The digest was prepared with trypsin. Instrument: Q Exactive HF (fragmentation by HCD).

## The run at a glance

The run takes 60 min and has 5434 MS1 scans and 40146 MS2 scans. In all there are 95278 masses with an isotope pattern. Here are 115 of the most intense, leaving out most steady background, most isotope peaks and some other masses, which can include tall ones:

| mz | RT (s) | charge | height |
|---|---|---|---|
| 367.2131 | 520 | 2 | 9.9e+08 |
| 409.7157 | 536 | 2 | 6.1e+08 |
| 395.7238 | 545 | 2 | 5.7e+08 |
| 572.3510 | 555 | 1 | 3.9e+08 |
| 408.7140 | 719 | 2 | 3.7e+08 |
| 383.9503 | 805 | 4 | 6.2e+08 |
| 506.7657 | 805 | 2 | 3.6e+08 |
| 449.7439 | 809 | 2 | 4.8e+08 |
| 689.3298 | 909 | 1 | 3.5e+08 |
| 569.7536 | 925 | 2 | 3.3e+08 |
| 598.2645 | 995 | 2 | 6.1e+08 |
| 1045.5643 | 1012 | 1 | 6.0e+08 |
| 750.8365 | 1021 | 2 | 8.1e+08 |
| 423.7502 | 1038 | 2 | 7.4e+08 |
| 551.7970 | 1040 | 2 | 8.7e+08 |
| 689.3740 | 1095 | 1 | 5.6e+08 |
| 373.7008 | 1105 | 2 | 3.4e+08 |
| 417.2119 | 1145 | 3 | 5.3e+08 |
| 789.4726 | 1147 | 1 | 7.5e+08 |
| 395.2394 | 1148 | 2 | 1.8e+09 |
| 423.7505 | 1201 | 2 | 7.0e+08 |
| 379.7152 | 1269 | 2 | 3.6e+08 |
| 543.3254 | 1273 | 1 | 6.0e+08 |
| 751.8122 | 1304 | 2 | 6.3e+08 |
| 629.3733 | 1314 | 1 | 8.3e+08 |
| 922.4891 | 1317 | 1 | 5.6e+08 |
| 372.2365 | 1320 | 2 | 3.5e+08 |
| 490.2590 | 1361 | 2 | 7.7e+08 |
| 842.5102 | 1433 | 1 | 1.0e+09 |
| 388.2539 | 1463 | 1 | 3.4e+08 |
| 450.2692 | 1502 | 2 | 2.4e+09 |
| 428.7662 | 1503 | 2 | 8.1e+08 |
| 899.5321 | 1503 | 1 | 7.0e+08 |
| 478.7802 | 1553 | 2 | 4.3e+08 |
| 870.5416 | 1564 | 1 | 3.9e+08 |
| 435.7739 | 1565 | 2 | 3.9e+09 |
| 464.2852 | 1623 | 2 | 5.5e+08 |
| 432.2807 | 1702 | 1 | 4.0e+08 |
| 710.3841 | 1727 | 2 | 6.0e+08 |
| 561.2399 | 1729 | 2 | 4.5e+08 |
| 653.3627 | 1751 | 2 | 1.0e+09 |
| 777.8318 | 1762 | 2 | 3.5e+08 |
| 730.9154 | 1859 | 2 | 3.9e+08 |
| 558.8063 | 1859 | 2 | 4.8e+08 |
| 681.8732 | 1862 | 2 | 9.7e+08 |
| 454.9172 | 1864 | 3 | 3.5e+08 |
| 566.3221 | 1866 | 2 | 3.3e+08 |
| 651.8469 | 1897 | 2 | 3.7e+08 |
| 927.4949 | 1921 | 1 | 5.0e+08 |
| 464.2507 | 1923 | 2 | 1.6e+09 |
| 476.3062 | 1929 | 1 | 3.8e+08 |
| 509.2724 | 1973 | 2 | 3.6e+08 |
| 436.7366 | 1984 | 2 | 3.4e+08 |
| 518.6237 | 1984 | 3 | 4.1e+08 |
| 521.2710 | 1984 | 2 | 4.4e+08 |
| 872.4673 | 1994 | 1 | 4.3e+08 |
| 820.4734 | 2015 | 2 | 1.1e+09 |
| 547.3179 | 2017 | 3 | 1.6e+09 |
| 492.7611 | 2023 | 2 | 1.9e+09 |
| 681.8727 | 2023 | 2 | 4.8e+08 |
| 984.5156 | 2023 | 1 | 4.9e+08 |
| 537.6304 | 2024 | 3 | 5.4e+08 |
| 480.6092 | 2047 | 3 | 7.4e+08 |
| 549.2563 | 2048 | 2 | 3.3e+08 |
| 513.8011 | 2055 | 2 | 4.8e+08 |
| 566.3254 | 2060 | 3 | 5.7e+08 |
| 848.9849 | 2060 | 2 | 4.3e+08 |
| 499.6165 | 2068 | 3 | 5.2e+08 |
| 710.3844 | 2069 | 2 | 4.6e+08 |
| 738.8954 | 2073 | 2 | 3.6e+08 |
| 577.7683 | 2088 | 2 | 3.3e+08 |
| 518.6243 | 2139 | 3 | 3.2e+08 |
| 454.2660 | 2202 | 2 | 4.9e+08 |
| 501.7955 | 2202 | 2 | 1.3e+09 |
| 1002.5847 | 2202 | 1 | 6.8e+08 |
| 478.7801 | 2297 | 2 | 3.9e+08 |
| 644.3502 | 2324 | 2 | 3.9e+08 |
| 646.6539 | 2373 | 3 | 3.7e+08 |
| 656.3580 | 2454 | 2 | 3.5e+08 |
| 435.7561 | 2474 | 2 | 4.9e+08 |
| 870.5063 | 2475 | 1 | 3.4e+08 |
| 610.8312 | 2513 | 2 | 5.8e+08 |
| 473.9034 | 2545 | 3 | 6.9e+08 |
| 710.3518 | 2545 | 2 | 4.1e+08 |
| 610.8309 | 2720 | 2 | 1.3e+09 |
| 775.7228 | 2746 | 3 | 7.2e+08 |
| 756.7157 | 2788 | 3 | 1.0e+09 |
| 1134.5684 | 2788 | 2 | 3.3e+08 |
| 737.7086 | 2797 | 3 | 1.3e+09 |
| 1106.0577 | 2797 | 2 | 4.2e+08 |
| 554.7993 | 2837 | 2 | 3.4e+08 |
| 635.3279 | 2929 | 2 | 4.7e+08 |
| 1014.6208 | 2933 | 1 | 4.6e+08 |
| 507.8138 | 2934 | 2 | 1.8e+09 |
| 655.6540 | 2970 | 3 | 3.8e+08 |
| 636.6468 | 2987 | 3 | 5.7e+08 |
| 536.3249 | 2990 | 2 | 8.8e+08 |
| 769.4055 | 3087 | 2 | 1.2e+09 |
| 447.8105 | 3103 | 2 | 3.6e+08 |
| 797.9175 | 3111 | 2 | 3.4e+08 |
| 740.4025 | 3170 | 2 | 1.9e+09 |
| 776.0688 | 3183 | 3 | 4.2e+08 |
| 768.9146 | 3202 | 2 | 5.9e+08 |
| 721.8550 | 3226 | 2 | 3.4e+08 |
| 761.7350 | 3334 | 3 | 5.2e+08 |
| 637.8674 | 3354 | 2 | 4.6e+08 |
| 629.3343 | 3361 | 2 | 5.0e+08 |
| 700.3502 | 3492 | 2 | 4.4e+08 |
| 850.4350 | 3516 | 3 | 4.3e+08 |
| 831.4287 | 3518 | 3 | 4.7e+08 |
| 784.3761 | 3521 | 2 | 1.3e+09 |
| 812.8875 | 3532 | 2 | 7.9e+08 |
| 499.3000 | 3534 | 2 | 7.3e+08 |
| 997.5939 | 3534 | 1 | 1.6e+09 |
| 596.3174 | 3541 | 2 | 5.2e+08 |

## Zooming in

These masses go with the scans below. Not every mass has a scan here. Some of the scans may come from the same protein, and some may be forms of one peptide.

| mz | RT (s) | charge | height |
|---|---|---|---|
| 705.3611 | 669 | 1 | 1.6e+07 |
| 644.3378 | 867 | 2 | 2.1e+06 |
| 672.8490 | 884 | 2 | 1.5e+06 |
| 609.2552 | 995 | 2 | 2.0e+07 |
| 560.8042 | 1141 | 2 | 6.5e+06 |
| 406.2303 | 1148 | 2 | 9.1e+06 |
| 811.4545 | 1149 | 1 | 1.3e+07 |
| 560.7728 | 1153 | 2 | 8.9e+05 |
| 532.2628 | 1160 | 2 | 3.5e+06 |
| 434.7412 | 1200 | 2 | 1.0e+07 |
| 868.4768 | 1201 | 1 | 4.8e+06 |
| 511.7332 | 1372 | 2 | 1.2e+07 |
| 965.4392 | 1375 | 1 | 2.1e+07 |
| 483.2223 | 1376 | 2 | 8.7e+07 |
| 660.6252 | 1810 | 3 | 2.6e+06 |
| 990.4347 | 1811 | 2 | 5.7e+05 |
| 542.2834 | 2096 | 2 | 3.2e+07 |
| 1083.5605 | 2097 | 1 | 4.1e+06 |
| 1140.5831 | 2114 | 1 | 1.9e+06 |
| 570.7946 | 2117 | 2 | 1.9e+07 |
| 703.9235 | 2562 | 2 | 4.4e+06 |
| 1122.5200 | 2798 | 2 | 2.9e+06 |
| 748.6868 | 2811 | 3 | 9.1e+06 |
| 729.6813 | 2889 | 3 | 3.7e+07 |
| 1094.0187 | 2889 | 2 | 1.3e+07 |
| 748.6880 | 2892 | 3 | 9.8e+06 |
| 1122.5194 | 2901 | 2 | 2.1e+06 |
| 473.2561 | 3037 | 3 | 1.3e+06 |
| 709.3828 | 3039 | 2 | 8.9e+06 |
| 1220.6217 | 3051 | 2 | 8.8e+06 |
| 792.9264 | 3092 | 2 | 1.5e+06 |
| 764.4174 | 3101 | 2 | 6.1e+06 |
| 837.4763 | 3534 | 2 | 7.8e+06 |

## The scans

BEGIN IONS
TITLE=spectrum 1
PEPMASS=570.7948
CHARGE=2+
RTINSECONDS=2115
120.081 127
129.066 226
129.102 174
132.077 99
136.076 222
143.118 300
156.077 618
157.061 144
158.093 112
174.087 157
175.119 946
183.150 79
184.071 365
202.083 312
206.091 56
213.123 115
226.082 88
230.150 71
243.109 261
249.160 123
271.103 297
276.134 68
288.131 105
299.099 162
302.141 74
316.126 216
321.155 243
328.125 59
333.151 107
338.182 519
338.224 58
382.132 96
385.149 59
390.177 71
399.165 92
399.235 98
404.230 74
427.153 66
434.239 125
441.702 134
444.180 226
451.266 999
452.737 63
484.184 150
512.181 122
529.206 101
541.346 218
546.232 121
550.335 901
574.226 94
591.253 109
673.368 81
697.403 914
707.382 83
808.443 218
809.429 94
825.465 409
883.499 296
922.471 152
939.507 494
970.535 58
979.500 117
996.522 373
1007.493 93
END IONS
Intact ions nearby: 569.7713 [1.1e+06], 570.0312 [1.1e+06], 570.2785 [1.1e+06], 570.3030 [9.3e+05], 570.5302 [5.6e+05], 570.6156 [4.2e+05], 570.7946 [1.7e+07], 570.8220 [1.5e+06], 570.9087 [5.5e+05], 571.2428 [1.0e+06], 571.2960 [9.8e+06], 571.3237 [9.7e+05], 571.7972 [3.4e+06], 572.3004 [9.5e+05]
Proposed peptide: (cam)-SGNQFVLYR
Estimated confidence: high
Interpreted peaks:
120.081	F immonium
136.076	Y immonium
158.093	y1-NH3+
174.087	a2+
175.119	y1+
184.071	b2-H2O+
202.083	b2+
243.109	internal NQ
276.134	internal QF
288.131	a3+
299.099	b3-NH3+
316.126	b3+
321.155	y2-NH3+
338.182	y2+
390.177	internal NQF
427.153	b4-NH3+
434.239	y3-NH3+
444.180	b4+
451.266	y3+
550.335	y4+
574.226	b5-NH3+
591.253	b5+
697.403	y5+
808.443	y6-NH3+
825.465	y6+
922.471	y7-NH3+
939.507	y7+
979.500	y8-NH3+
996.522	y8+

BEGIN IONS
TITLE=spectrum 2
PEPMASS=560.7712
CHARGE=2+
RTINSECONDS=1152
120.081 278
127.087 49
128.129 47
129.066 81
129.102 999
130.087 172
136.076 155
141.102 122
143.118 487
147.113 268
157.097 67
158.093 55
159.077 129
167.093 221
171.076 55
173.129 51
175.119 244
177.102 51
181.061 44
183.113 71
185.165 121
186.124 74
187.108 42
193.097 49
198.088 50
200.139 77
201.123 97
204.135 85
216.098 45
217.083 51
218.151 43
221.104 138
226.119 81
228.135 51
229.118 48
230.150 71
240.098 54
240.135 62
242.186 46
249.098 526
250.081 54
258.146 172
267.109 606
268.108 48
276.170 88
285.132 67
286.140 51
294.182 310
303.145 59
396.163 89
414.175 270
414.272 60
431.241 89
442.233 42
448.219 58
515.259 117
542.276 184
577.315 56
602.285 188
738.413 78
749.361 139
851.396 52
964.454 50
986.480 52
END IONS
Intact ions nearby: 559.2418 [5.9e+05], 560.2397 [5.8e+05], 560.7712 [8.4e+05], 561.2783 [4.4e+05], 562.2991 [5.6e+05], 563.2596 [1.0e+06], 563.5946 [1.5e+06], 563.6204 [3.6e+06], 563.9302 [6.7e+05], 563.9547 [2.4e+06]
Proposed peptide: GVNTFSPE(cam)GR
Estimated confidence: moderate
Interpreted peaks:
120.081	F immonium
129.102	a2+
157.097	b2+
158.093	y1-NH3+
175.119	y1+
515.259	y4+
602.285	y5+
749.361	y6+
964.454	y8+

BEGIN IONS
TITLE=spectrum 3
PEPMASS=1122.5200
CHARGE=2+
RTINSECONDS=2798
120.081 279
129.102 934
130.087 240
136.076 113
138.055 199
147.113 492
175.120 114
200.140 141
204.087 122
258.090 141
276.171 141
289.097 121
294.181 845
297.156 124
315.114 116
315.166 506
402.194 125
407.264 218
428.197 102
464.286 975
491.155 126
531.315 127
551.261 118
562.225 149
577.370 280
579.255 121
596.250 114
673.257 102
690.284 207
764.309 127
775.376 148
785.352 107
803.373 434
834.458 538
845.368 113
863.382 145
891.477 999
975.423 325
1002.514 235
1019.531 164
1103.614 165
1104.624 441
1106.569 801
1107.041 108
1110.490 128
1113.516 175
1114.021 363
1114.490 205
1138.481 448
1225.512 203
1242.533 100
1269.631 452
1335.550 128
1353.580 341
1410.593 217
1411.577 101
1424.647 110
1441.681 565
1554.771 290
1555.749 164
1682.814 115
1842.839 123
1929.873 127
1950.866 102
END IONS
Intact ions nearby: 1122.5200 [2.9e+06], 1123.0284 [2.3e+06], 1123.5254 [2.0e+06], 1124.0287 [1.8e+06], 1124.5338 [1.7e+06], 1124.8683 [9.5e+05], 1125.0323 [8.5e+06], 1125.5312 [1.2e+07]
Proposed peptide: KADSC(cam)QLD(cam)YSQGPC(cam)LGLFK
Estimated confidence: high
Interpreted peaks:
120.081	F immonium
129.102	y1-H2O+
130.087	y1-NH3+
136.076	Y immonium
147.113	y1+
200.140	b2+
258.090	internal PC(cam)
276.171	y2-H2O+
289.097	internal C(cam)Q
294.181	y2+
297.156	b3-H2O+
315.114	internal GPC(cam)
315.166	b3+
402.194	b4+
407.264	y3+
428.197	internal GPC(cam)L
464.286	y4+
491.155	internal DSC(cam)Q
562.225	b5+
577.370	y5+
673.257	b6-NH3+
690.284	b6+
775.376	a7+
785.352	b7-H2O+
803.373	b7+
834.458	y7+
891.477	y8+
975.423	b8+
1002.514	y9-NH3+
1019.531	y9+
1106.569	y10+
1110.490	a9+
1113.516	precursor-H2O++
1114.021	precursor-NH3++
1138.481	b9+
1225.512	b10+
1269.631	y11+
1335.550	b11-H2O+
1353.580	b11+
1410.593	b12+
1424.647	y12-NH3+
1441.681	y12+
1554.771	y13+
1682.814	y14+
1842.839	y15+
1929.873	y16+
1950.866	b17+

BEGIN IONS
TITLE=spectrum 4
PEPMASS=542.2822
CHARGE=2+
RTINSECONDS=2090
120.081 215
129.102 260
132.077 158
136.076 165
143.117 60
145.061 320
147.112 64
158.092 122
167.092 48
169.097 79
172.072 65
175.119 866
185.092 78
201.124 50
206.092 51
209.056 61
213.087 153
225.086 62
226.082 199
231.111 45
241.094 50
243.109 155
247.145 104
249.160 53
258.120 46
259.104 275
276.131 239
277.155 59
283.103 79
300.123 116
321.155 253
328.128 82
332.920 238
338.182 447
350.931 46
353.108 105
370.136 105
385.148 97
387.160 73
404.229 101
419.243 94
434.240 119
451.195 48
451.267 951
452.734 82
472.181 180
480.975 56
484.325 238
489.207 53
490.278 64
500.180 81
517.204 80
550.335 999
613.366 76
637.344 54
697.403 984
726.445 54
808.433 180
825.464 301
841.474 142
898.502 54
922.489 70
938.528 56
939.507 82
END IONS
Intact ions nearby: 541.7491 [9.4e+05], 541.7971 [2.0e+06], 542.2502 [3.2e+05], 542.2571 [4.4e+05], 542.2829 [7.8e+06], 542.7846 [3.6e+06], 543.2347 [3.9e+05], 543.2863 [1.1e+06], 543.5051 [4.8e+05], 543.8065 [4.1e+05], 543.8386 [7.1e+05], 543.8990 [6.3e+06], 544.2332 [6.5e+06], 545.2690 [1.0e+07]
Compared with scan 1, the neutral mass is about 57.03 Da lighter. The peaks in common include scan 1's y1+, y2+, y3+, y4+, y5+, y6+ and y7+. Shifted by that mass: that scan's b2+ to 145.061, b3+ to 259.104, b4+ to 387.160.
Proposed peptide: SGNQFVLYR
Estimated confidence: very high
Interpreted peaks:
120.081	F immonium
136.076	Y immonium
145.061	b2+
158.092	y1-NH3+
172.072	internal GN
175.119	y1+
231.111	a3+
241.094	b3-H2O+
243.109	internal NQ
247.145	internal FV
249.160	internal LY-CO
259.104	b3+
277.155	internal LY
321.155	y2-NH3+
338.182	y2+
370.136	b4-NH3+
387.160	b4+
434.240	y3-NH3+
451.267	y3+
517.204	b5-NH3+
550.335	y4+
697.403	y5+
808.433	y6-NH3+
825.464	y6+
939.507	y7+

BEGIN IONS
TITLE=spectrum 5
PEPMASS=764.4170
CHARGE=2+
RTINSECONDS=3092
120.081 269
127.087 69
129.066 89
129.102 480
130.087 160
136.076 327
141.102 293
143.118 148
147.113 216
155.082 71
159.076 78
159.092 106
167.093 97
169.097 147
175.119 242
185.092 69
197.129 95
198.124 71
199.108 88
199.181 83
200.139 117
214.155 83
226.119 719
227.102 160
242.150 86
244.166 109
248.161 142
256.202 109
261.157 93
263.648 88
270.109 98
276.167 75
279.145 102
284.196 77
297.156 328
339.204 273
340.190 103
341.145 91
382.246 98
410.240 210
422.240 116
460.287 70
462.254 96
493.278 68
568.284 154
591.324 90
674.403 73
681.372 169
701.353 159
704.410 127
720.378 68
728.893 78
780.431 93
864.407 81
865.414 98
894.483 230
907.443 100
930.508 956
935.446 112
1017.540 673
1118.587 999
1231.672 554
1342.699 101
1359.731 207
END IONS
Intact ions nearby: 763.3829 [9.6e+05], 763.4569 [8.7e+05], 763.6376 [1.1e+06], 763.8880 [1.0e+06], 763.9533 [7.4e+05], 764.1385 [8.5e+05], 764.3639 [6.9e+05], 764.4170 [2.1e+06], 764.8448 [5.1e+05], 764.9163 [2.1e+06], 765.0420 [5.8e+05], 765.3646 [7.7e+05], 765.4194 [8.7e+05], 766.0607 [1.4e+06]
Proposed peptide: APQLTSPELMALTR
Estimated confidence: very high
Interpreted peaks:
141.102	a2+
169.097	b2+
175.119	y1+
185.092	internal SP
198.124	internal PQ-CO
199.108	internal PE-CO
214.155	internal QL-CO
226.119	internal PQ
227.102	internal PE
242.150	internal QL
276.167	y2+
279.145	b3-H2O+
297.156	b3+
339.204	internal PQL
340.190	internal PEL
382.246	a4+
410.240	b4+
460.287	y4+
493.278	b5-H2O+
591.324	y5+
704.410	y6+
720.378	y13-NH3++
728.893	y13++
930.508	y8+
1017.540	y9+
1118.587	y10+
1231.672	y11+
1342.699	y12-NH3+
1359.731	y12+

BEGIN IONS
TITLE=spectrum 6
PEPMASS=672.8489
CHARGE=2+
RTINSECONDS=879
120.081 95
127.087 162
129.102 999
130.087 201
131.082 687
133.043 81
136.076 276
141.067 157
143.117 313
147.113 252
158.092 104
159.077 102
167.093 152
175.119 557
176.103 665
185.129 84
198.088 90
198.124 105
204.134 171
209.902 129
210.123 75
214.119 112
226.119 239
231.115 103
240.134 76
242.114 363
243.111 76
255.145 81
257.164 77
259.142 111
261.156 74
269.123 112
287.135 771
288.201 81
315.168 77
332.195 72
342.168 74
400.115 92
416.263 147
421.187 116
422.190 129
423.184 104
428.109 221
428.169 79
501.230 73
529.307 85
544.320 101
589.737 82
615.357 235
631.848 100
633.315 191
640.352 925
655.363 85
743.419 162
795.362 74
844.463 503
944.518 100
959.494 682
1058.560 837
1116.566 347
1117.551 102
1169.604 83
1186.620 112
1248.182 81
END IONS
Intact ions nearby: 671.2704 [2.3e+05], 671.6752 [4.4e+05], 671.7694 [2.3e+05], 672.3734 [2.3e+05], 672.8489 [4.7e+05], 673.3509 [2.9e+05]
Proposed peptide: (cam)-TQVDTQAQQLR
Estimated confidence: high
Interpreted peaks:
131.082	a1+
158.092	y1-NH3+
159.077	b1+
175.119	y1+
259.142	a2+
269.123	b2-H2O+
287.135	b2+
288.201	y2+
416.263	y3+
501.230	b4+
544.320	y4+
615.357	y5+
743.419	y6+
844.463	y7+
959.494	y8+
1058.560	y9+
1186.620	y10+

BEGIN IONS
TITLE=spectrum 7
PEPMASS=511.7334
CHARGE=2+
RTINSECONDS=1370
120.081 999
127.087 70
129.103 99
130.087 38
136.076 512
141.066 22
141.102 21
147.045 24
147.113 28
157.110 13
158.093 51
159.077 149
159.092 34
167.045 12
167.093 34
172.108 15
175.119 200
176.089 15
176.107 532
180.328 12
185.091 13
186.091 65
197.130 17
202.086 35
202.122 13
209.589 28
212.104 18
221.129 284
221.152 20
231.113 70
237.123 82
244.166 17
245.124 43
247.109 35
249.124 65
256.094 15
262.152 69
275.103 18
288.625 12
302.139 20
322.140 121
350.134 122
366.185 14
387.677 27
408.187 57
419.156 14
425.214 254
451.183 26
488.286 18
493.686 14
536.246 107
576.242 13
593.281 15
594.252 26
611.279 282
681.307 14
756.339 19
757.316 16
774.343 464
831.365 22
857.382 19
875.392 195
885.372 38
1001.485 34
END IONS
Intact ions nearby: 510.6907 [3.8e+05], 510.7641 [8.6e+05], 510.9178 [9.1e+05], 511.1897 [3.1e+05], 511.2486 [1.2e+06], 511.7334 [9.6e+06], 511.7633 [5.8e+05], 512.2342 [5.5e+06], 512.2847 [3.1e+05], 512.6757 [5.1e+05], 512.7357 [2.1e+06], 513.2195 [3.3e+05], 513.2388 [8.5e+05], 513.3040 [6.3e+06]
Proposed peptide: FTYE(cam)YSR
Estimated confidence: high
Interpreted peaks:
120.081	F immonium
136.076	Y immonium
157.110	y1-H2O+
158.093	y1-NH3+
175.119	y1+
221.129	a2+
231.113	b2-H2O+
245.124	y2-NH3+
249.124	b2+
262.152	y2+
322.140	internal YE(cam)-CO
350.134	internal YE(cam)
387.677	y5++
408.187	y3-NH3+
425.214	y3+
451.183	internal TYE(cam)
594.252	y4-NH3+
611.279	y4+
756.339	y5-H2O+
757.316	y5-NH3+
774.343	y5+
857.382	y6-H2O+
875.392	y6+

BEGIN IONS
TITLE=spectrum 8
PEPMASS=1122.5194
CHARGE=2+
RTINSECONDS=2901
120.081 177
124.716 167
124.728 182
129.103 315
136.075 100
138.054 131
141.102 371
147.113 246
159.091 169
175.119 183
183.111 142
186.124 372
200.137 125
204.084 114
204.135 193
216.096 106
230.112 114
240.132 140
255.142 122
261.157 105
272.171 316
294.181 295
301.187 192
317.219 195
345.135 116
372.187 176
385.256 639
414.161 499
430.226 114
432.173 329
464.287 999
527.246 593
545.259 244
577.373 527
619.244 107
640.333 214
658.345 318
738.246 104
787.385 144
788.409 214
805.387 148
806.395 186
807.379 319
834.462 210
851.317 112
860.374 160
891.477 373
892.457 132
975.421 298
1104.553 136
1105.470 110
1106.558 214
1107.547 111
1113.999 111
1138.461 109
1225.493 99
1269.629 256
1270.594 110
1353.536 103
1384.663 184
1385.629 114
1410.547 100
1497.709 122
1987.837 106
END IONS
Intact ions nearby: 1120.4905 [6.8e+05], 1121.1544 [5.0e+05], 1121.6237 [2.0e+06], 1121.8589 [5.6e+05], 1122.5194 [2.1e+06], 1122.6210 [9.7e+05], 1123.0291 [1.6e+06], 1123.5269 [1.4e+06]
Proposed peptide: (cam)-KADSC(cam)QLDYSQGPC(cam)LGLFK
Estimated confidence: very low
Close rivals: KAD(cam)SC(cam)QLDYSQGPC(cam)LGLFK, very low; K(cam)ADSC(cam)QLDYSQGPC(cam)LGLFK, very low
The fragments leave the site open.
Interpreted peaks for the first candidate:
120.081	F immonium
129.103	y1-H2O+
136.075	Y immonium
147.113	y1+
186.124	b1+
240.132	b2-NH3+
294.181	y2+
372.187	b3+
464.287	y4+
577.373	y5+
619.244	b5+
834.462	y7+
891.477	y8+
975.421	b8+
1106.558	y10+
1113.999	precursor-NH3++
1269.629	y11+
1384.663	y12+

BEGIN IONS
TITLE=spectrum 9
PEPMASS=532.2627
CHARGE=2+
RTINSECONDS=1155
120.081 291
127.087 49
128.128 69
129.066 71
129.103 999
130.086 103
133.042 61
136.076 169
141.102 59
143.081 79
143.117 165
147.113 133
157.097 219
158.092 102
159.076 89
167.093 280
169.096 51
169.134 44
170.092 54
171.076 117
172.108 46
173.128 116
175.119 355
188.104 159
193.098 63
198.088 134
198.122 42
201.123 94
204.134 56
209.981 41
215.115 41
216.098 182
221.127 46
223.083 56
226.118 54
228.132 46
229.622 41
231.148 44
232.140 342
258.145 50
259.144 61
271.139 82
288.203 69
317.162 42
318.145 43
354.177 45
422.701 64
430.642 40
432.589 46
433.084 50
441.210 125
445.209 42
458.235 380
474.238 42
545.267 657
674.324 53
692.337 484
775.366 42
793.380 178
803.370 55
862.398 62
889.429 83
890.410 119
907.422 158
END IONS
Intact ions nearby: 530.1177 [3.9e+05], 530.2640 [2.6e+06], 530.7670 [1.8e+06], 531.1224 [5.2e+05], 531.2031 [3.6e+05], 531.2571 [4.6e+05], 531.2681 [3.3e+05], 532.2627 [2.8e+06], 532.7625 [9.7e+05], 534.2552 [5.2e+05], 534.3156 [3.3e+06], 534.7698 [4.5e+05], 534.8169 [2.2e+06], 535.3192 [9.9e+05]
Proposed peptide: GVNTFSPEGR
Estimated confidence: very high
Interpreted peaks:
120.081	F immonium
129.103	a2+
157.097	b2+
158.092	y1-NH3+
175.119	y1+
188.104	internal NT-CO
198.088	internal NT-H2O
215.115	y2-NH3+
216.098	internal NT
232.140	y2+
271.139	b3+
354.177	b4-H2O+
441.210	y4-NH3+
445.209	y8-H2O++
458.235	y4+
545.267	y5+
674.324	y6-H2O+
692.337	y6+
775.366	y7-H2O+
793.380	y7+
890.410	y8-NH3+
907.422	y8+

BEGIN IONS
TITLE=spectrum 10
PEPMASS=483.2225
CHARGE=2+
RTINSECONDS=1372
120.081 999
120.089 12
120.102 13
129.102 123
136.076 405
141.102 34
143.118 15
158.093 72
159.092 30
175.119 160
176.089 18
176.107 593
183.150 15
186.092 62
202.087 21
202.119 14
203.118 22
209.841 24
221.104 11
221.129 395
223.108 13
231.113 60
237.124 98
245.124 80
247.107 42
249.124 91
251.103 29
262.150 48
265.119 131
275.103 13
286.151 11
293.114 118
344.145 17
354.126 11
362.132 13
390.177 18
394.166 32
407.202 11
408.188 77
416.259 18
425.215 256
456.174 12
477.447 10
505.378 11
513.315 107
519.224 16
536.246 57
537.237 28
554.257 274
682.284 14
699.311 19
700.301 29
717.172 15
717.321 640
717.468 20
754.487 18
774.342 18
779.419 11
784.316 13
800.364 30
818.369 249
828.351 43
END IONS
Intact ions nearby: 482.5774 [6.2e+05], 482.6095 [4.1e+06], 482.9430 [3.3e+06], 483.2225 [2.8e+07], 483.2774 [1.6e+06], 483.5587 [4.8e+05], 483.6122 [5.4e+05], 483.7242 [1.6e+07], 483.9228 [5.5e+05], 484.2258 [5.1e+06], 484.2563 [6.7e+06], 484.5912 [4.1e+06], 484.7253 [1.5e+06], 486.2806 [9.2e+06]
Against scan 7, the neutral mass is about 57.02 Da lighter. Shared peaks include that scan's b2+, y1+, y2+ and y3+. Shifted by that mass: scan 7's y4+ to 554.257, y5+ to 717.321, y6+ to 818.369.
Proposed peptide: FTYEYSR
Estimated confidence: very high
Interpreted peaks:
120.081	F immonium
136.076	Y immonium
158.093	y1-NH3+
175.119	y1+
221.129	a2+
223.108	internal YS-CO
231.113	b2-H2O+
237.124	internal TY-CO
245.124	y2-NH3+
247.107	internal TY-H2O
249.124	b2+
251.103	internal YS
262.150	y2+
265.119	internal TY
275.103	internal YE-H2O
293.114	internal YE
407.202	y3-H2O+
408.188	y3-NH3+
425.215	y3+
456.174	internal YEY
536.246	y4-H2O+
554.257	y4+
699.311	y5-H2O+
700.301	y5-NH3+
717.321	y5+
800.364	y6-H2O+
818.369	y6+

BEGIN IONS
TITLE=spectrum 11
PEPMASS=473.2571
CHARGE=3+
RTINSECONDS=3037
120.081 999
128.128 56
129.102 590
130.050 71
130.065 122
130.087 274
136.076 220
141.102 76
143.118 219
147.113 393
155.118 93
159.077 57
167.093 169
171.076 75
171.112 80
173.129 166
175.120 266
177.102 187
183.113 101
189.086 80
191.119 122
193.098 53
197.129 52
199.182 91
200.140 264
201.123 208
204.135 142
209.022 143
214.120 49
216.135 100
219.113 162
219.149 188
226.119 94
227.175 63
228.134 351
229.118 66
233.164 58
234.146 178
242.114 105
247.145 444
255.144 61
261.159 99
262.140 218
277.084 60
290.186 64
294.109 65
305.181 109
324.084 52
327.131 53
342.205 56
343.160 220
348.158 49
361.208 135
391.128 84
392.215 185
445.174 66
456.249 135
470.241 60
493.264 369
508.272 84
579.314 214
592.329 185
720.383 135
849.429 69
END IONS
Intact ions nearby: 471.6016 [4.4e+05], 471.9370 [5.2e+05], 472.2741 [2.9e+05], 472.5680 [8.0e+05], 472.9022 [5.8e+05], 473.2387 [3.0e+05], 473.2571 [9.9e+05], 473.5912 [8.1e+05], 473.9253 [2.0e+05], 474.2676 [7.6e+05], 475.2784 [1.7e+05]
Proposed peptide: NLDLLEGAVTSASK
Estimated confidence: very high
Interpreted peaks:
129.102	y1-H2O+
130.087	y1-NH3+
147.113	y1+
200.140	a2+
216.135	y2-H2O+
228.134	b2+
234.146	y2+
305.181	y3+
342.205	internal LDL
343.160	b3+
392.215	y4+
456.249	b4+
493.264	y5+
592.329	y6+
720.383	y8+
849.429	y9+

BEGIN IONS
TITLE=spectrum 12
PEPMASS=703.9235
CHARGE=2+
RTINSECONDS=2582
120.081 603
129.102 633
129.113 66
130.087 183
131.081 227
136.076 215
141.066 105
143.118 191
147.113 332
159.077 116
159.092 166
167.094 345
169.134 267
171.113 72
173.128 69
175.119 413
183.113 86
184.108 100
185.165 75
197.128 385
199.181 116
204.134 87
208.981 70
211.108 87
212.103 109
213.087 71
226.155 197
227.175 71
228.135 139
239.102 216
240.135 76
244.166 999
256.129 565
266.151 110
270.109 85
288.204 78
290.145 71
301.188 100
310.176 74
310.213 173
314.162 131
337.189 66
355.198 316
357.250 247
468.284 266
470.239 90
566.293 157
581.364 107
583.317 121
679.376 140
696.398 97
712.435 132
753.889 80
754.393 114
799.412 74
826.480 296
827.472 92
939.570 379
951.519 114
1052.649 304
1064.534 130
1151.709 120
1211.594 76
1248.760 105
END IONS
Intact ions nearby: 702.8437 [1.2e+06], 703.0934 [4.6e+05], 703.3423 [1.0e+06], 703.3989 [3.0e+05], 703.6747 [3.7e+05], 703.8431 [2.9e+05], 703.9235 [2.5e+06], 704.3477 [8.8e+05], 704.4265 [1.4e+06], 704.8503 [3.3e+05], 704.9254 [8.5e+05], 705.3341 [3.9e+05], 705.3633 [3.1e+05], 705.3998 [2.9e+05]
Proposed peptide: (cam)-TPVILNGQAVLPK
Estimated confidence: low
Interpreted peaks:
129.102	y1-H2O+
130.087	y1-NH3+
131.081	a1+
143.118	internal AV-CO
147.113	y1+
159.077	b1+
169.134	internal PV-CO
171.113	internal AV
197.128	internal PV
199.181	internal IL-CO
226.155	y2-H2O+
227.175	internal IL
228.135	a2+
244.166	y2+
256.129	b2+
310.213	internal PVI
337.189	b3-H2O+
355.198	b3+
357.250	y3+
468.284	b4+
581.364	b5+
712.435	y7+
826.480	y8+
939.570	y9+
951.519	b9+
1052.649	y10+
1151.709	y11+
1248.760	y12+

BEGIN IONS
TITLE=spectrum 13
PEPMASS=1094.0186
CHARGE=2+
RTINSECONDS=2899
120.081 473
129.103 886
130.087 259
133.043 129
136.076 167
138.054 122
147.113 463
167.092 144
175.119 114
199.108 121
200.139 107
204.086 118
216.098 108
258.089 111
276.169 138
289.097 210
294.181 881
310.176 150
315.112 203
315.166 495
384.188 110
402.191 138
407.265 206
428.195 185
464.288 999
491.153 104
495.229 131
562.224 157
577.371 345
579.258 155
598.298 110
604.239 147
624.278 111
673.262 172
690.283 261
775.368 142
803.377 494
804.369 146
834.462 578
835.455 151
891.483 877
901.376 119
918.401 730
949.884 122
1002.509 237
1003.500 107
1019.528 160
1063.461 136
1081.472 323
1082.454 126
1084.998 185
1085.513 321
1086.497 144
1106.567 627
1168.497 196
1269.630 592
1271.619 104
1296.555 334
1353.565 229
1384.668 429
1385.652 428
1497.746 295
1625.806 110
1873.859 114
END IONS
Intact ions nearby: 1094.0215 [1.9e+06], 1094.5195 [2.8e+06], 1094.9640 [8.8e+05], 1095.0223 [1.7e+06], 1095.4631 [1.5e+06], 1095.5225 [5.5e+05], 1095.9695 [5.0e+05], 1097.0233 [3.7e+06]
Against scan 3, this peptide measures about 57.00 Da lighter. The peaks in common include that scan's y3+, y4+, y5+, y7+, y8+, y9+, y10+ and y11+. Shifted by that mass: that scan's b8+ to 918.401, b9+ to 1081.472, b10+ to 1168.497, b11+ to 1296.555, b12+ to 1353.565.
Proposed peptide: KADSC(cam)QLDYSQGPC(cam)LGLFK
Estimated confidence: very high
Interpreted peaks:
120.081	F immonium
129.103	y1-H2O+
130.087	y1-NH3+
133.043	C(cam) immonium
136.076	Y immonium
147.113	y1+
200.139	b2+
216.098	internal SQ
258.089	internal PC(cam)
276.169	y2-H2O+
289.097	internal C(cam)Q
294.181	y2+
315.112	internal GPC(cam)
315.166	b3+
384.188	b4-H2O+
402.191	b4+
407.265	y3+
428.195	internal GPC(cam)L
464.288	y4+
491.153	internal DSC(cam)Q
562.224	b5+
577.371	y5+
673.262	b6-NH3+
690.283	b6+
803.377	b7+
834.462	y7+
891.483	y8+
901.376	b8-NH3+
918.401	b8+
1002.509	y9-NH3+
1019.528	y9+
1063.461	b9-H2O+
1081.472	b9+
1084.998	precursor-H2O++
1085.513	precursor-NH3++
1106.567	y10+
1168.497	b10+
1269.630	y11+
1296.555	b11+
1353.565	b12+
1384.668	y12+
1497.746	y13+
1625.806	y14+

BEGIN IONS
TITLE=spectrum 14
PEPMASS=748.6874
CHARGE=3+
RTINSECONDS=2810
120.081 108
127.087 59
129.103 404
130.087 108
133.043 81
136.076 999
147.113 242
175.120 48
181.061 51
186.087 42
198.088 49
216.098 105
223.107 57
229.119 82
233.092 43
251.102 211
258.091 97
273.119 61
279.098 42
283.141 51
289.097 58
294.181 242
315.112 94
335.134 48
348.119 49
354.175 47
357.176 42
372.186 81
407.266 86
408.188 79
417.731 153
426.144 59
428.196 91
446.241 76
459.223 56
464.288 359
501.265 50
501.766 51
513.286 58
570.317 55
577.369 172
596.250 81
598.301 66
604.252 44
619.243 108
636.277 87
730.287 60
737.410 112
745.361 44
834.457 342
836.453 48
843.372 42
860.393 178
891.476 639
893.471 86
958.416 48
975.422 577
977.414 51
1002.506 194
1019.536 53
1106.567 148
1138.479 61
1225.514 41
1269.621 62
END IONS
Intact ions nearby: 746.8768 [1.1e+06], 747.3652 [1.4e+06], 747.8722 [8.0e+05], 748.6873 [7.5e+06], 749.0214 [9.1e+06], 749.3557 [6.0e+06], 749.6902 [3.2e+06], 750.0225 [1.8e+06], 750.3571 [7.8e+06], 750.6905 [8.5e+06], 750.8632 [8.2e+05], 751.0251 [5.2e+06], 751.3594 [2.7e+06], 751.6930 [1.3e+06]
Same neutral mass as scan 3, in a different charge state and at about the same time. A modification may sit on another residue here, which would move the fragments between the two sites. Shared peaks include scan 3's y3+, y4+, y5+, y7+, y8+, y9+, y10+ and y11+.
Proposed peptide: KAD(cam)SC(cam)QLDYSQGPC(cam)LGLFK
Estimated confidence: low
Close rivals: (cam)-KADSC(cam)QLDYSQGPC(cam)LGLFK, very low
The fragments leave the site open.
Interpreted peaks for the first candidate:
120.081	F immonium
129.103	y1-H2O+
130.087	y1-NH3+
133.043	C(cam) immonium
136.076	Y immonium
147.113	y1+
186.087	internal QG
198.088	internal SQ-H2O
216.098	internal SQ
223.107	internal YS-CO
229.119	internal LD
233.092	internal YS-H2O
251.102	internal YS
258.091	internal PC(cam)
273.119	internal SQG
279.098	internal DY
283.141	internal QGP
289.097	internal C(cam)Q
294.181	y2+
315.112	internal GPC(cam)
354.175	b3-H2O+
357.176	internal QLD
372.186	b3+
407.266	y3+
417.731	y7++
428.196	internal GPC(cam)L
446.241	y8++
459.223	b4+
464.288	y4+
577.369	y5+
604.252	b10-H2O++
619.243	b5+
730.287	b6-NH3+
737.410	y6+
834.457	y7+
843.372	b7-NH3+
860.393	b7+
891.476	y8+
975.422	b8+
1002.506	y9-NH3+
1019.536	y9+
1106.567	y10+
1138.479	b9+
1225.514	b10+
1269.621	y11+

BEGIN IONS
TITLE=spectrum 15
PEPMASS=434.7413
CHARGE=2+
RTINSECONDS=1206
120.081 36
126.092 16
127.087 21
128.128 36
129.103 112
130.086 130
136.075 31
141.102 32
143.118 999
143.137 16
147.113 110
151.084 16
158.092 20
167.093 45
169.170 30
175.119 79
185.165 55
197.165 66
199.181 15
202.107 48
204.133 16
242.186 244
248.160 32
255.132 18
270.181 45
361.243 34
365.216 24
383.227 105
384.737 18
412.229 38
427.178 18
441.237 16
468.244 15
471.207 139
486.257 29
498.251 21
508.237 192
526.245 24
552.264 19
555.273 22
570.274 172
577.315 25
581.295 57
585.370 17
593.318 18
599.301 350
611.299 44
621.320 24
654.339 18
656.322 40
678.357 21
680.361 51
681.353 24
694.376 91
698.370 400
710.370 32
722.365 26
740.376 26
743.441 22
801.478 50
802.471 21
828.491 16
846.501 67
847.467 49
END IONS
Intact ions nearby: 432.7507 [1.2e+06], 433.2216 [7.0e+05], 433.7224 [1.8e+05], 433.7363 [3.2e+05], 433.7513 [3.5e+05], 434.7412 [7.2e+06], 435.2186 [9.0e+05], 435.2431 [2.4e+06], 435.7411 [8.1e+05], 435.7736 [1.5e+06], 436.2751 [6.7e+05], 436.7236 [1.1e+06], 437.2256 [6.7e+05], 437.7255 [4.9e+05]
Proposed peptide: (cam)-IVTSTYK
Estimated confidence: high
Interpreted peaks:
129.103	y1-H2O+
130.086	y1-NH3+
136.075	Y immonium
143.118	a1+
147.113	y1+
242.186	a2+
270.181	b2+
498.251	y4+
581.295	y5-H2O+
599.301	y5+
680.361	y6-H2O+
681.353	y6-NH3+
694.376	a6+
698.370	y6+
722.365	b6+

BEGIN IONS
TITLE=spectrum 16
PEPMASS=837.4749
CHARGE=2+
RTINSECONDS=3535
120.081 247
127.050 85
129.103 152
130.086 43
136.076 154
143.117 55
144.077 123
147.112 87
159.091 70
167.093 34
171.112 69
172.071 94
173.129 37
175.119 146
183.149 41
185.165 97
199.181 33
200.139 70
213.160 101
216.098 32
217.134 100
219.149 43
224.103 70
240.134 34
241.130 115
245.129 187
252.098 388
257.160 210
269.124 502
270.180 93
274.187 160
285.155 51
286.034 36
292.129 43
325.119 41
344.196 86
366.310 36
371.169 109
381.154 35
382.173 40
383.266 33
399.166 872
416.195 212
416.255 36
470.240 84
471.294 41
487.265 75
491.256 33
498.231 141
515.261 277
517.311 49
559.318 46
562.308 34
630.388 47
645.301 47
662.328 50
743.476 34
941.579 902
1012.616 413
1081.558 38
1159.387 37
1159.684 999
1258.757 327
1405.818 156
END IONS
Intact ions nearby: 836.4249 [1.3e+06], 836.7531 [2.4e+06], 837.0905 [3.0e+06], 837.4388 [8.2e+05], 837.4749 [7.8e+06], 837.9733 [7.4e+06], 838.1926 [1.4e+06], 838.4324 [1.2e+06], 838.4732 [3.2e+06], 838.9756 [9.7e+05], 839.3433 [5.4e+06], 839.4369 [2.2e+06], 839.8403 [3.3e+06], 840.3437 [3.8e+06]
Proposed peptide: (cam)-NPFVFAPTLLTVAAR
Estimated confidence: very low
Interpreted peaks:
120.081	F immonium
143.117	internal VA-CO
144.077	a1+
171.112	internal VA
172.071	b1+
175.119	y1+
217.134	internal PF-CO
241.130	a2+
245.129	internal PF
252.098	b2-NH3+
269.124	b2+
344.196	internal PFV
399.166	b3-NH3+
416.195	b3+
471.294	y9++
487.265	a4+
498.231	b4-NH3+
515.261	b4+
517.311	y5+
630.388	y6+
645.301	b5-NH3+
662.328	b5+
743.476	y7+
941.579	y9+
1012.616	y10+
1159.684	y11+
1258.757	y12+
1405.818	y13+

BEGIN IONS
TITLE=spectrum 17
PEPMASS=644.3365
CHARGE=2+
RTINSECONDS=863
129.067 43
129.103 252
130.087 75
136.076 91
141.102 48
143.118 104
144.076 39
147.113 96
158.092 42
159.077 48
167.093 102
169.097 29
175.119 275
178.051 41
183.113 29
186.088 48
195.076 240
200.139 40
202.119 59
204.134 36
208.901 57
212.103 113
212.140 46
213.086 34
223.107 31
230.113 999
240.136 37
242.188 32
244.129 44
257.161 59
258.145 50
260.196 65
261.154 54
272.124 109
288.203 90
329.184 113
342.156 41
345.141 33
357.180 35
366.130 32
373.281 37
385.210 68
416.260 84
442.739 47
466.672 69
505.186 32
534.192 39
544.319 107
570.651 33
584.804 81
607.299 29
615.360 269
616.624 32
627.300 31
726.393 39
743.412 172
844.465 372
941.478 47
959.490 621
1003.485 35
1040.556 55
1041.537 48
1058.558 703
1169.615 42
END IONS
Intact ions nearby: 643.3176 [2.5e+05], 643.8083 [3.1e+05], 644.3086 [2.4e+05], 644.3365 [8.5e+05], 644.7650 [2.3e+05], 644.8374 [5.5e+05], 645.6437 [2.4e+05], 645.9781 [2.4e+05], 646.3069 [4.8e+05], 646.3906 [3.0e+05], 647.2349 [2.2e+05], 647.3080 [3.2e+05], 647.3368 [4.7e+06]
Compared with scan 6, the neutral mass is about 57.02 Da lighter. Shared peaks include scan 6's y2+, y3+, y4+, y5+, y6+, y7+, y8+ and y9+. Moved by the same mass: scan 6's b2+ to 230.113.
Proposed peptide: TQVDTQAQQLR
Estimated confidence: very high
Interpreted peaks:
158.092	y1-NH3+
175.119	y1+
202.119	a2+
212.103	b2-H2O+
213.086	b2-NH3+
230.113	b2+
288.203	y2+
329.184	b3+
345.141	internal DTQ
416.260	y3+
544.319	y4+
584.804	y10-H2O++
615.360	y5+
726.393	y6-NH3+
743.412	y6+
844.465	y7+
941.478	y8-H2O+
959.490	y8+
1040.556	y9-H2O+
1041.537	y9-NH3+
1058.558	y9+

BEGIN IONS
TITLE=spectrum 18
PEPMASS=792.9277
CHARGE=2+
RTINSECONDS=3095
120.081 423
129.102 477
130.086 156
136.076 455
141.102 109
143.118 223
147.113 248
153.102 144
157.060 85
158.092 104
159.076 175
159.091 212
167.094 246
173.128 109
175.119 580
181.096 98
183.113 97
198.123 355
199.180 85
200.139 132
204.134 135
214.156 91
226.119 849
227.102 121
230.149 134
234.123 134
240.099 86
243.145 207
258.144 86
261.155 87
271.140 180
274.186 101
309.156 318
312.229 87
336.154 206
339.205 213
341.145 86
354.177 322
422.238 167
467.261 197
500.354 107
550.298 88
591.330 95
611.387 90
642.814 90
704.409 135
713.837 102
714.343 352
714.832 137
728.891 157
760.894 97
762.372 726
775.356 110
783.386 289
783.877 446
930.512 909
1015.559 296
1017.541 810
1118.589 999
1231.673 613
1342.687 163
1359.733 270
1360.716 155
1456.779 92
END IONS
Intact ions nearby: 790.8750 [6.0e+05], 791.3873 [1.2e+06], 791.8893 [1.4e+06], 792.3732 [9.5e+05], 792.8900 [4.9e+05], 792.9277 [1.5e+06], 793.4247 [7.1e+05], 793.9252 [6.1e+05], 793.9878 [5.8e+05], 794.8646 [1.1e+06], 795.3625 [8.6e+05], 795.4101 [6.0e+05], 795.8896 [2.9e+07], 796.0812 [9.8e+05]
Compared with scan 5, the neutral mass is about 57.02 Da heavier. Recurring here: scan 5's y5+, y6+, y8+, y9+, y10+, y11+, y12+ and y13++. Moved by the same mass: that scan's b2+ to 226.119, b3+ to 354.177, b4+ to 467.261.
Proposed peptide: (cam)-APQLTSPELMALTR
Estimated confidence: moderate
Interpreted peaks:
158.092	y1-NH3+
175.119	y1+
198.123	a2+
226.119	b2+
227.102	internal PE
339.205	internal PQL
354.177	b3+
467.261	b4+
550.298	b5-H2O+
591.330	y5+
704.409	y6+
728.891	y13++
930.512	y8+
1017.541	y9+
1118.589	y10+
1231.673	y11+
1359.733	y12+
1456.779	y13+

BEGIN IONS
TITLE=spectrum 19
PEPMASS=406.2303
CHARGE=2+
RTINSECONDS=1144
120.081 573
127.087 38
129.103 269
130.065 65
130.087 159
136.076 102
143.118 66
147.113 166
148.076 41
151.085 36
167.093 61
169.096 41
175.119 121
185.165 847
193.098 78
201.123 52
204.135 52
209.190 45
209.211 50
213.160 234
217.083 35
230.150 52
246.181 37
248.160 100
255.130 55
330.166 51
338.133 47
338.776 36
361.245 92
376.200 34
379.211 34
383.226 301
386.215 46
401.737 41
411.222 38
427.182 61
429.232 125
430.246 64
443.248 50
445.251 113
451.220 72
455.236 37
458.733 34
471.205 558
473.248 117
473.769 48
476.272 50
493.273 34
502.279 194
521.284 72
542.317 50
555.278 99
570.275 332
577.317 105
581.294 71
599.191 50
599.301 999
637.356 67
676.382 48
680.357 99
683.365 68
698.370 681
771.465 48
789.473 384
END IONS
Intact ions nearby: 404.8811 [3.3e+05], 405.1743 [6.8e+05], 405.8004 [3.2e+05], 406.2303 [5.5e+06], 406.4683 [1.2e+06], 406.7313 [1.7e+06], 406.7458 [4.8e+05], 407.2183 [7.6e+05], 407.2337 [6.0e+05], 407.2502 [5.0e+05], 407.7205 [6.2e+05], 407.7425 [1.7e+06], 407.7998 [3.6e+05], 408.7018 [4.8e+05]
Against scan 15, the neutral mass is about 57.02 Da lighter. Recurring here: scan 15's y1+, y5+ and y6+. Moved by the same mass: scan 15's b2+ to 213.160.
Proposed peptide: IVTSTYK
Estimated confidence: high
Interpreted peaks:
129.103	y1-H2O+
130.087	y1-NH3+
136.076	Y immonium
147.113	y1+
185.165	a2+
201.123	internal VT
213.160	b2+
383.226	b4-H2O+
411.222	y3+
581.294	y5-H2O+
599.301	y5+
680.357	y6-H2O+
698.370	y6+

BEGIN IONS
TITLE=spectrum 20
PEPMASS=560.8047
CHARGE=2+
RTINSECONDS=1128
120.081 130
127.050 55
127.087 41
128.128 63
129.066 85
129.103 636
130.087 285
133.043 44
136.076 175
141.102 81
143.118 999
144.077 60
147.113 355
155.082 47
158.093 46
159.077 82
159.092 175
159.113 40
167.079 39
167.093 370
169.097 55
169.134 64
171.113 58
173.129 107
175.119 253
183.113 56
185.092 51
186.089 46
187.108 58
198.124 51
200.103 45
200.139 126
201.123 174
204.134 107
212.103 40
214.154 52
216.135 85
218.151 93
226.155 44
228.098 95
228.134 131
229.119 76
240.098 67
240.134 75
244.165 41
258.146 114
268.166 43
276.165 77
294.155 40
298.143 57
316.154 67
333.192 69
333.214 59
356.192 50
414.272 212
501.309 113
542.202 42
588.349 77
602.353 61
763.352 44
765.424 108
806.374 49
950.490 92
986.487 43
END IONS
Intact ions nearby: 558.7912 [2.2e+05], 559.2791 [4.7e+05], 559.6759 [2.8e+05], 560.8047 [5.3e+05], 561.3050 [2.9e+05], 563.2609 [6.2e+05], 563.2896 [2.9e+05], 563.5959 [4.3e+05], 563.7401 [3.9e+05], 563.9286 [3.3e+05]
Proposed peptide: (cam)-LGQYTSPVAK
Estimated confidence: high
Interpreted peaks:
129.103	y1-H2O+
130.087	y1-NH3+
136.076	Y immonium
143.118	a1+
147.113	y1+
158.093	internal GQ-CO
171.113	b1+
185.092	internal SP
186.089	internal GQ
200.139	a2+
201.123	y2-NH3+
218.151	y2+
228.134	b2+
268.166	internal PVA
356.192	b3+
414.272	y4+
501.309	y5+
602.353	y6+
765.424	y7+
950.490	y9+

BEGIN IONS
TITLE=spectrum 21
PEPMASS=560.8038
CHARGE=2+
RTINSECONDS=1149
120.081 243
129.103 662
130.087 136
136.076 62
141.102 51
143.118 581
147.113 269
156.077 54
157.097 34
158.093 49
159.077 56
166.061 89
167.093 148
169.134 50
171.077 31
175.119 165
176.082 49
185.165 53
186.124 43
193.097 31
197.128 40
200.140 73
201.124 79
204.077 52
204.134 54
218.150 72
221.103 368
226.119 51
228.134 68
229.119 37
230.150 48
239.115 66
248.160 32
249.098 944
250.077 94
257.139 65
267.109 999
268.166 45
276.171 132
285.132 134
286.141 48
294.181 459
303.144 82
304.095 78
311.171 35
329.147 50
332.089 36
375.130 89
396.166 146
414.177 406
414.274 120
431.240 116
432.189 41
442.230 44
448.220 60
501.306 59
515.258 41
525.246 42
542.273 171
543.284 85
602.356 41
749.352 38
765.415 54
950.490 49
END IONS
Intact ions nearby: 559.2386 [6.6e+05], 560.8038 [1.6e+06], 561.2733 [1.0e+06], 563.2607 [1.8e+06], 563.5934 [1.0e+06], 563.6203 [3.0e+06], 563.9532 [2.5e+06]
Same precursor as scan 20 and at about the same time. The peaks in common include scan 20's b2+, y1+, y2+, y4+, y5+, y6+, y7+ and y9+.
Proposed peptide: (cam)-LGQYTSPVAK
Estimated confidence: moderate
Interpreted peaks:
129.103	y1-H2O+
130.087	y1-NH3+
136.076	Y immonium
143.118	a1+
147.113	y1+
200.140	a2+
201.124	y2-NH3+
218.150	y2+
228.134	b2+
414.274	y4+
501.306	y5+
602.356	y6+
765.415	y7+
950.490	y9+

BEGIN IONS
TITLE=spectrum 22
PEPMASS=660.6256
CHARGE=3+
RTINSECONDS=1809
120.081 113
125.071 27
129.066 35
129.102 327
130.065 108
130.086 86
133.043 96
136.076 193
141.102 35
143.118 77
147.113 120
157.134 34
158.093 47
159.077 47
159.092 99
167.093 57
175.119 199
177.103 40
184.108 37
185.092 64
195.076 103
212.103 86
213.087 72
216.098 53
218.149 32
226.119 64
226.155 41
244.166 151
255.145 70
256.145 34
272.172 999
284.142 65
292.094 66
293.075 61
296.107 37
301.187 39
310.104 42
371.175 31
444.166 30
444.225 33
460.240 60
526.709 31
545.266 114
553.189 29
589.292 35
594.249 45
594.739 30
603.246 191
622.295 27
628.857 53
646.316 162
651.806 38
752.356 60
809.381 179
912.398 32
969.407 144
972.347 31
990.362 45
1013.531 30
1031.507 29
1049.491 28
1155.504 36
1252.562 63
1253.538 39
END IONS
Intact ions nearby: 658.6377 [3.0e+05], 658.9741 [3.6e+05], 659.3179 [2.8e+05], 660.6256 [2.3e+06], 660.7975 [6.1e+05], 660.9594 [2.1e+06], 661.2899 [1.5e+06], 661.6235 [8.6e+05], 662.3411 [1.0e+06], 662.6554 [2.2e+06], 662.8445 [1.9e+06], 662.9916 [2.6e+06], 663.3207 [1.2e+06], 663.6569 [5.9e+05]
Proposed peptide: NPDADKSPWC(cam)YTTD(cam)PR
Estimated confidence: high
Interpreted peaks:
133.043	C(cam) immonium
136.076	Y immonium
158.093	y1-NH3+
159.092	W immonium
175.119	y1+
184.108	a2+
185.092	internal SP
195.076	b2-NH3+
212.103	b2+
213.087	internal PD
255.145	y2-NH3+
256.145	internal PW-CO
272.172	y2+
284.142	internal PW
310.104	b3-NH3+
371.175	internal SPW
444.225	y3+
545.266	y4+
646.316	y5+
809.381	y6+
969.407	y7+
1155.504	y8+
1252.562	y9+

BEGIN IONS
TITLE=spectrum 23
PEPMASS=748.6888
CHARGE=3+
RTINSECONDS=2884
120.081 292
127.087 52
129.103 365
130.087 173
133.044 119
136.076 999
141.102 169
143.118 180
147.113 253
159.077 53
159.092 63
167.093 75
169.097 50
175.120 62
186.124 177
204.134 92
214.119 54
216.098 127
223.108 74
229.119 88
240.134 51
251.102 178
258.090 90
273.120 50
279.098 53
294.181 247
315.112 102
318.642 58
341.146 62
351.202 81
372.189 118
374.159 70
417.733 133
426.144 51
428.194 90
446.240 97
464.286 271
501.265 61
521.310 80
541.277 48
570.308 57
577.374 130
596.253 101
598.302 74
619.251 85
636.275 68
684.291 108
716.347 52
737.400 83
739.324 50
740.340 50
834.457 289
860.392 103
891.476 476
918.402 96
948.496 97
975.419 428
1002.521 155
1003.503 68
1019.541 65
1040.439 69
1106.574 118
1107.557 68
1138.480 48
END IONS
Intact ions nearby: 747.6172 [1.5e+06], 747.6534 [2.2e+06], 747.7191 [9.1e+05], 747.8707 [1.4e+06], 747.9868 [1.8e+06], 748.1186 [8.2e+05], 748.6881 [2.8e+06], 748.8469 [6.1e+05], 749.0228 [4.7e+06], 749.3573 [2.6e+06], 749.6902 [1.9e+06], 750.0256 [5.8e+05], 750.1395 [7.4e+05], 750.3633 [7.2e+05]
The same neutral mass as scan 3, at another charge. A modification may sit on another residue here, which would move the fragments between the two sites. Recurring here: that scan's y1+, y2+, y4+, y5+, y7+, y8+, y9+ and y10+.
Proposed peptide: (cam)-KADSC(cam)QLDYSQGPC(cam)LGLFK
Estimated confidence: moderate
Close rivals: K(cam)ADSC(cam)QLDYSQGPC(cam)LGLFK, very low
The fragments leave the site open.
Interpreted peaks for the first candidate:
120.081	b2-H2O++
129.103	y1-H2O+
130.087	y1-NH3+
133.044	C(cam) immonium
136.076	Y immonium
147.113	y1+
186.124	b1+
204.134	y3++
216.098	internal SQ
223.108	internal YS-CO
229.119	internal LD
240.134	b2-NH3+
251.102	internal YS
258.090	internal PC(cam)
273.120	internal SQG
279.098	internal DY
294.181	y2+
315.112	internal GPC(cam)
372.189	b3+
374.159	b6++
417.733	y7++
428.194	internal GPC(cam)L
446.240	y8++
464.286	y4+
541.277	internal PC(cam)LGL
577.374	y5+
619.251	b5+
737.400	y6+
834.457	y7+
860.392	b7+
891.476	y8+
975.419	b8+
1002.521	y9-NH3+
1019.541	y9+
1106.574	y10+
1138.480	b9+

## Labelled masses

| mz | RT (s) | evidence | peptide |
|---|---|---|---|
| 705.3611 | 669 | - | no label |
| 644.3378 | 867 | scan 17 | TQVDTQAQQLR |
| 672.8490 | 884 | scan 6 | (cam)-TQVDTQAQQLR |
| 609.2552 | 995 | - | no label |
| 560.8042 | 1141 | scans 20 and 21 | (cam)-LGQYTSPVAK |
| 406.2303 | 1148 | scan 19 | IVTSTYK |
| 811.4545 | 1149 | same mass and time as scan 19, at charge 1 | IVTSTYK |
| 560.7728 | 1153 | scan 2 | GVNTFSPE(cam)GR (uncertain) |
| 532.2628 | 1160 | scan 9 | GVNTFSPEGR |
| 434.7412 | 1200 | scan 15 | (cam)-IVTSTYK |
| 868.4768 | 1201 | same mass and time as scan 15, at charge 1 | (cam)-IVTSTYK |
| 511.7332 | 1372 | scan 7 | FTYE(cam)YSR |
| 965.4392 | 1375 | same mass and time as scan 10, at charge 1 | FTYEYSR |
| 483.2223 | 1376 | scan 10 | FTYEYSR |
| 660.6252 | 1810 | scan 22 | NPDADKSPWC(cam)YTTD(cam)PR |
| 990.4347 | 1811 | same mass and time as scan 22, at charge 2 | NPDADKSPWC(cam)YTTD(cam)PR |
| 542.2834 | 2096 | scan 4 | SGNQFVLYR |
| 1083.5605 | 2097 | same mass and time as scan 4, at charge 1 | SGNQFVLYR |
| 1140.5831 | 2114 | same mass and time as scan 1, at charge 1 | (cam)-SGNQFVLYR |
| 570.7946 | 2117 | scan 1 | (cam)-SGNQFVLYR |
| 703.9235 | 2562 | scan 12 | (cam)-TPVILNGQAVLPK (uncertain) |
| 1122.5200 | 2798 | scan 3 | KADSC(cam)QLD(cam)YSQGPC(cam)LGLFK |
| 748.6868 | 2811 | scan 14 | KAD(cam)SC(cam)QLDYSQGPC(cam)LGLFK (uncertain) |
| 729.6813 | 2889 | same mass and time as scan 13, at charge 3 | KADSC(cam)QLDYSQGPC(cam)LGLFK |
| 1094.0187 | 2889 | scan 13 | KADSC(cam)QLDYSQGPC(cam)LGLFK |
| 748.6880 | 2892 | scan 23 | (cam)-KADSC(cam)QLDYSQGPC(cam)LGLFK (uncertain) |
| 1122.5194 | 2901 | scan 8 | (cam)-KADSC(cam)QLDYSQGPC(cam)LGLFK (only a guess) |
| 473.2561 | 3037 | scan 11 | NLDLLEGAVTSASK |
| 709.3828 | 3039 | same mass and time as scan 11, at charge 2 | NLDLLEGAVTSASK |
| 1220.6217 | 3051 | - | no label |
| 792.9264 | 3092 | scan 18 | (cam)-APQLTSPELMALTR (uncertain) |
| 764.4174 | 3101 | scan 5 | APQLTSPELMALTR |
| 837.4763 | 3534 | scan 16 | (cam)-NPFVFAPTLLTVAAR (only a guess) |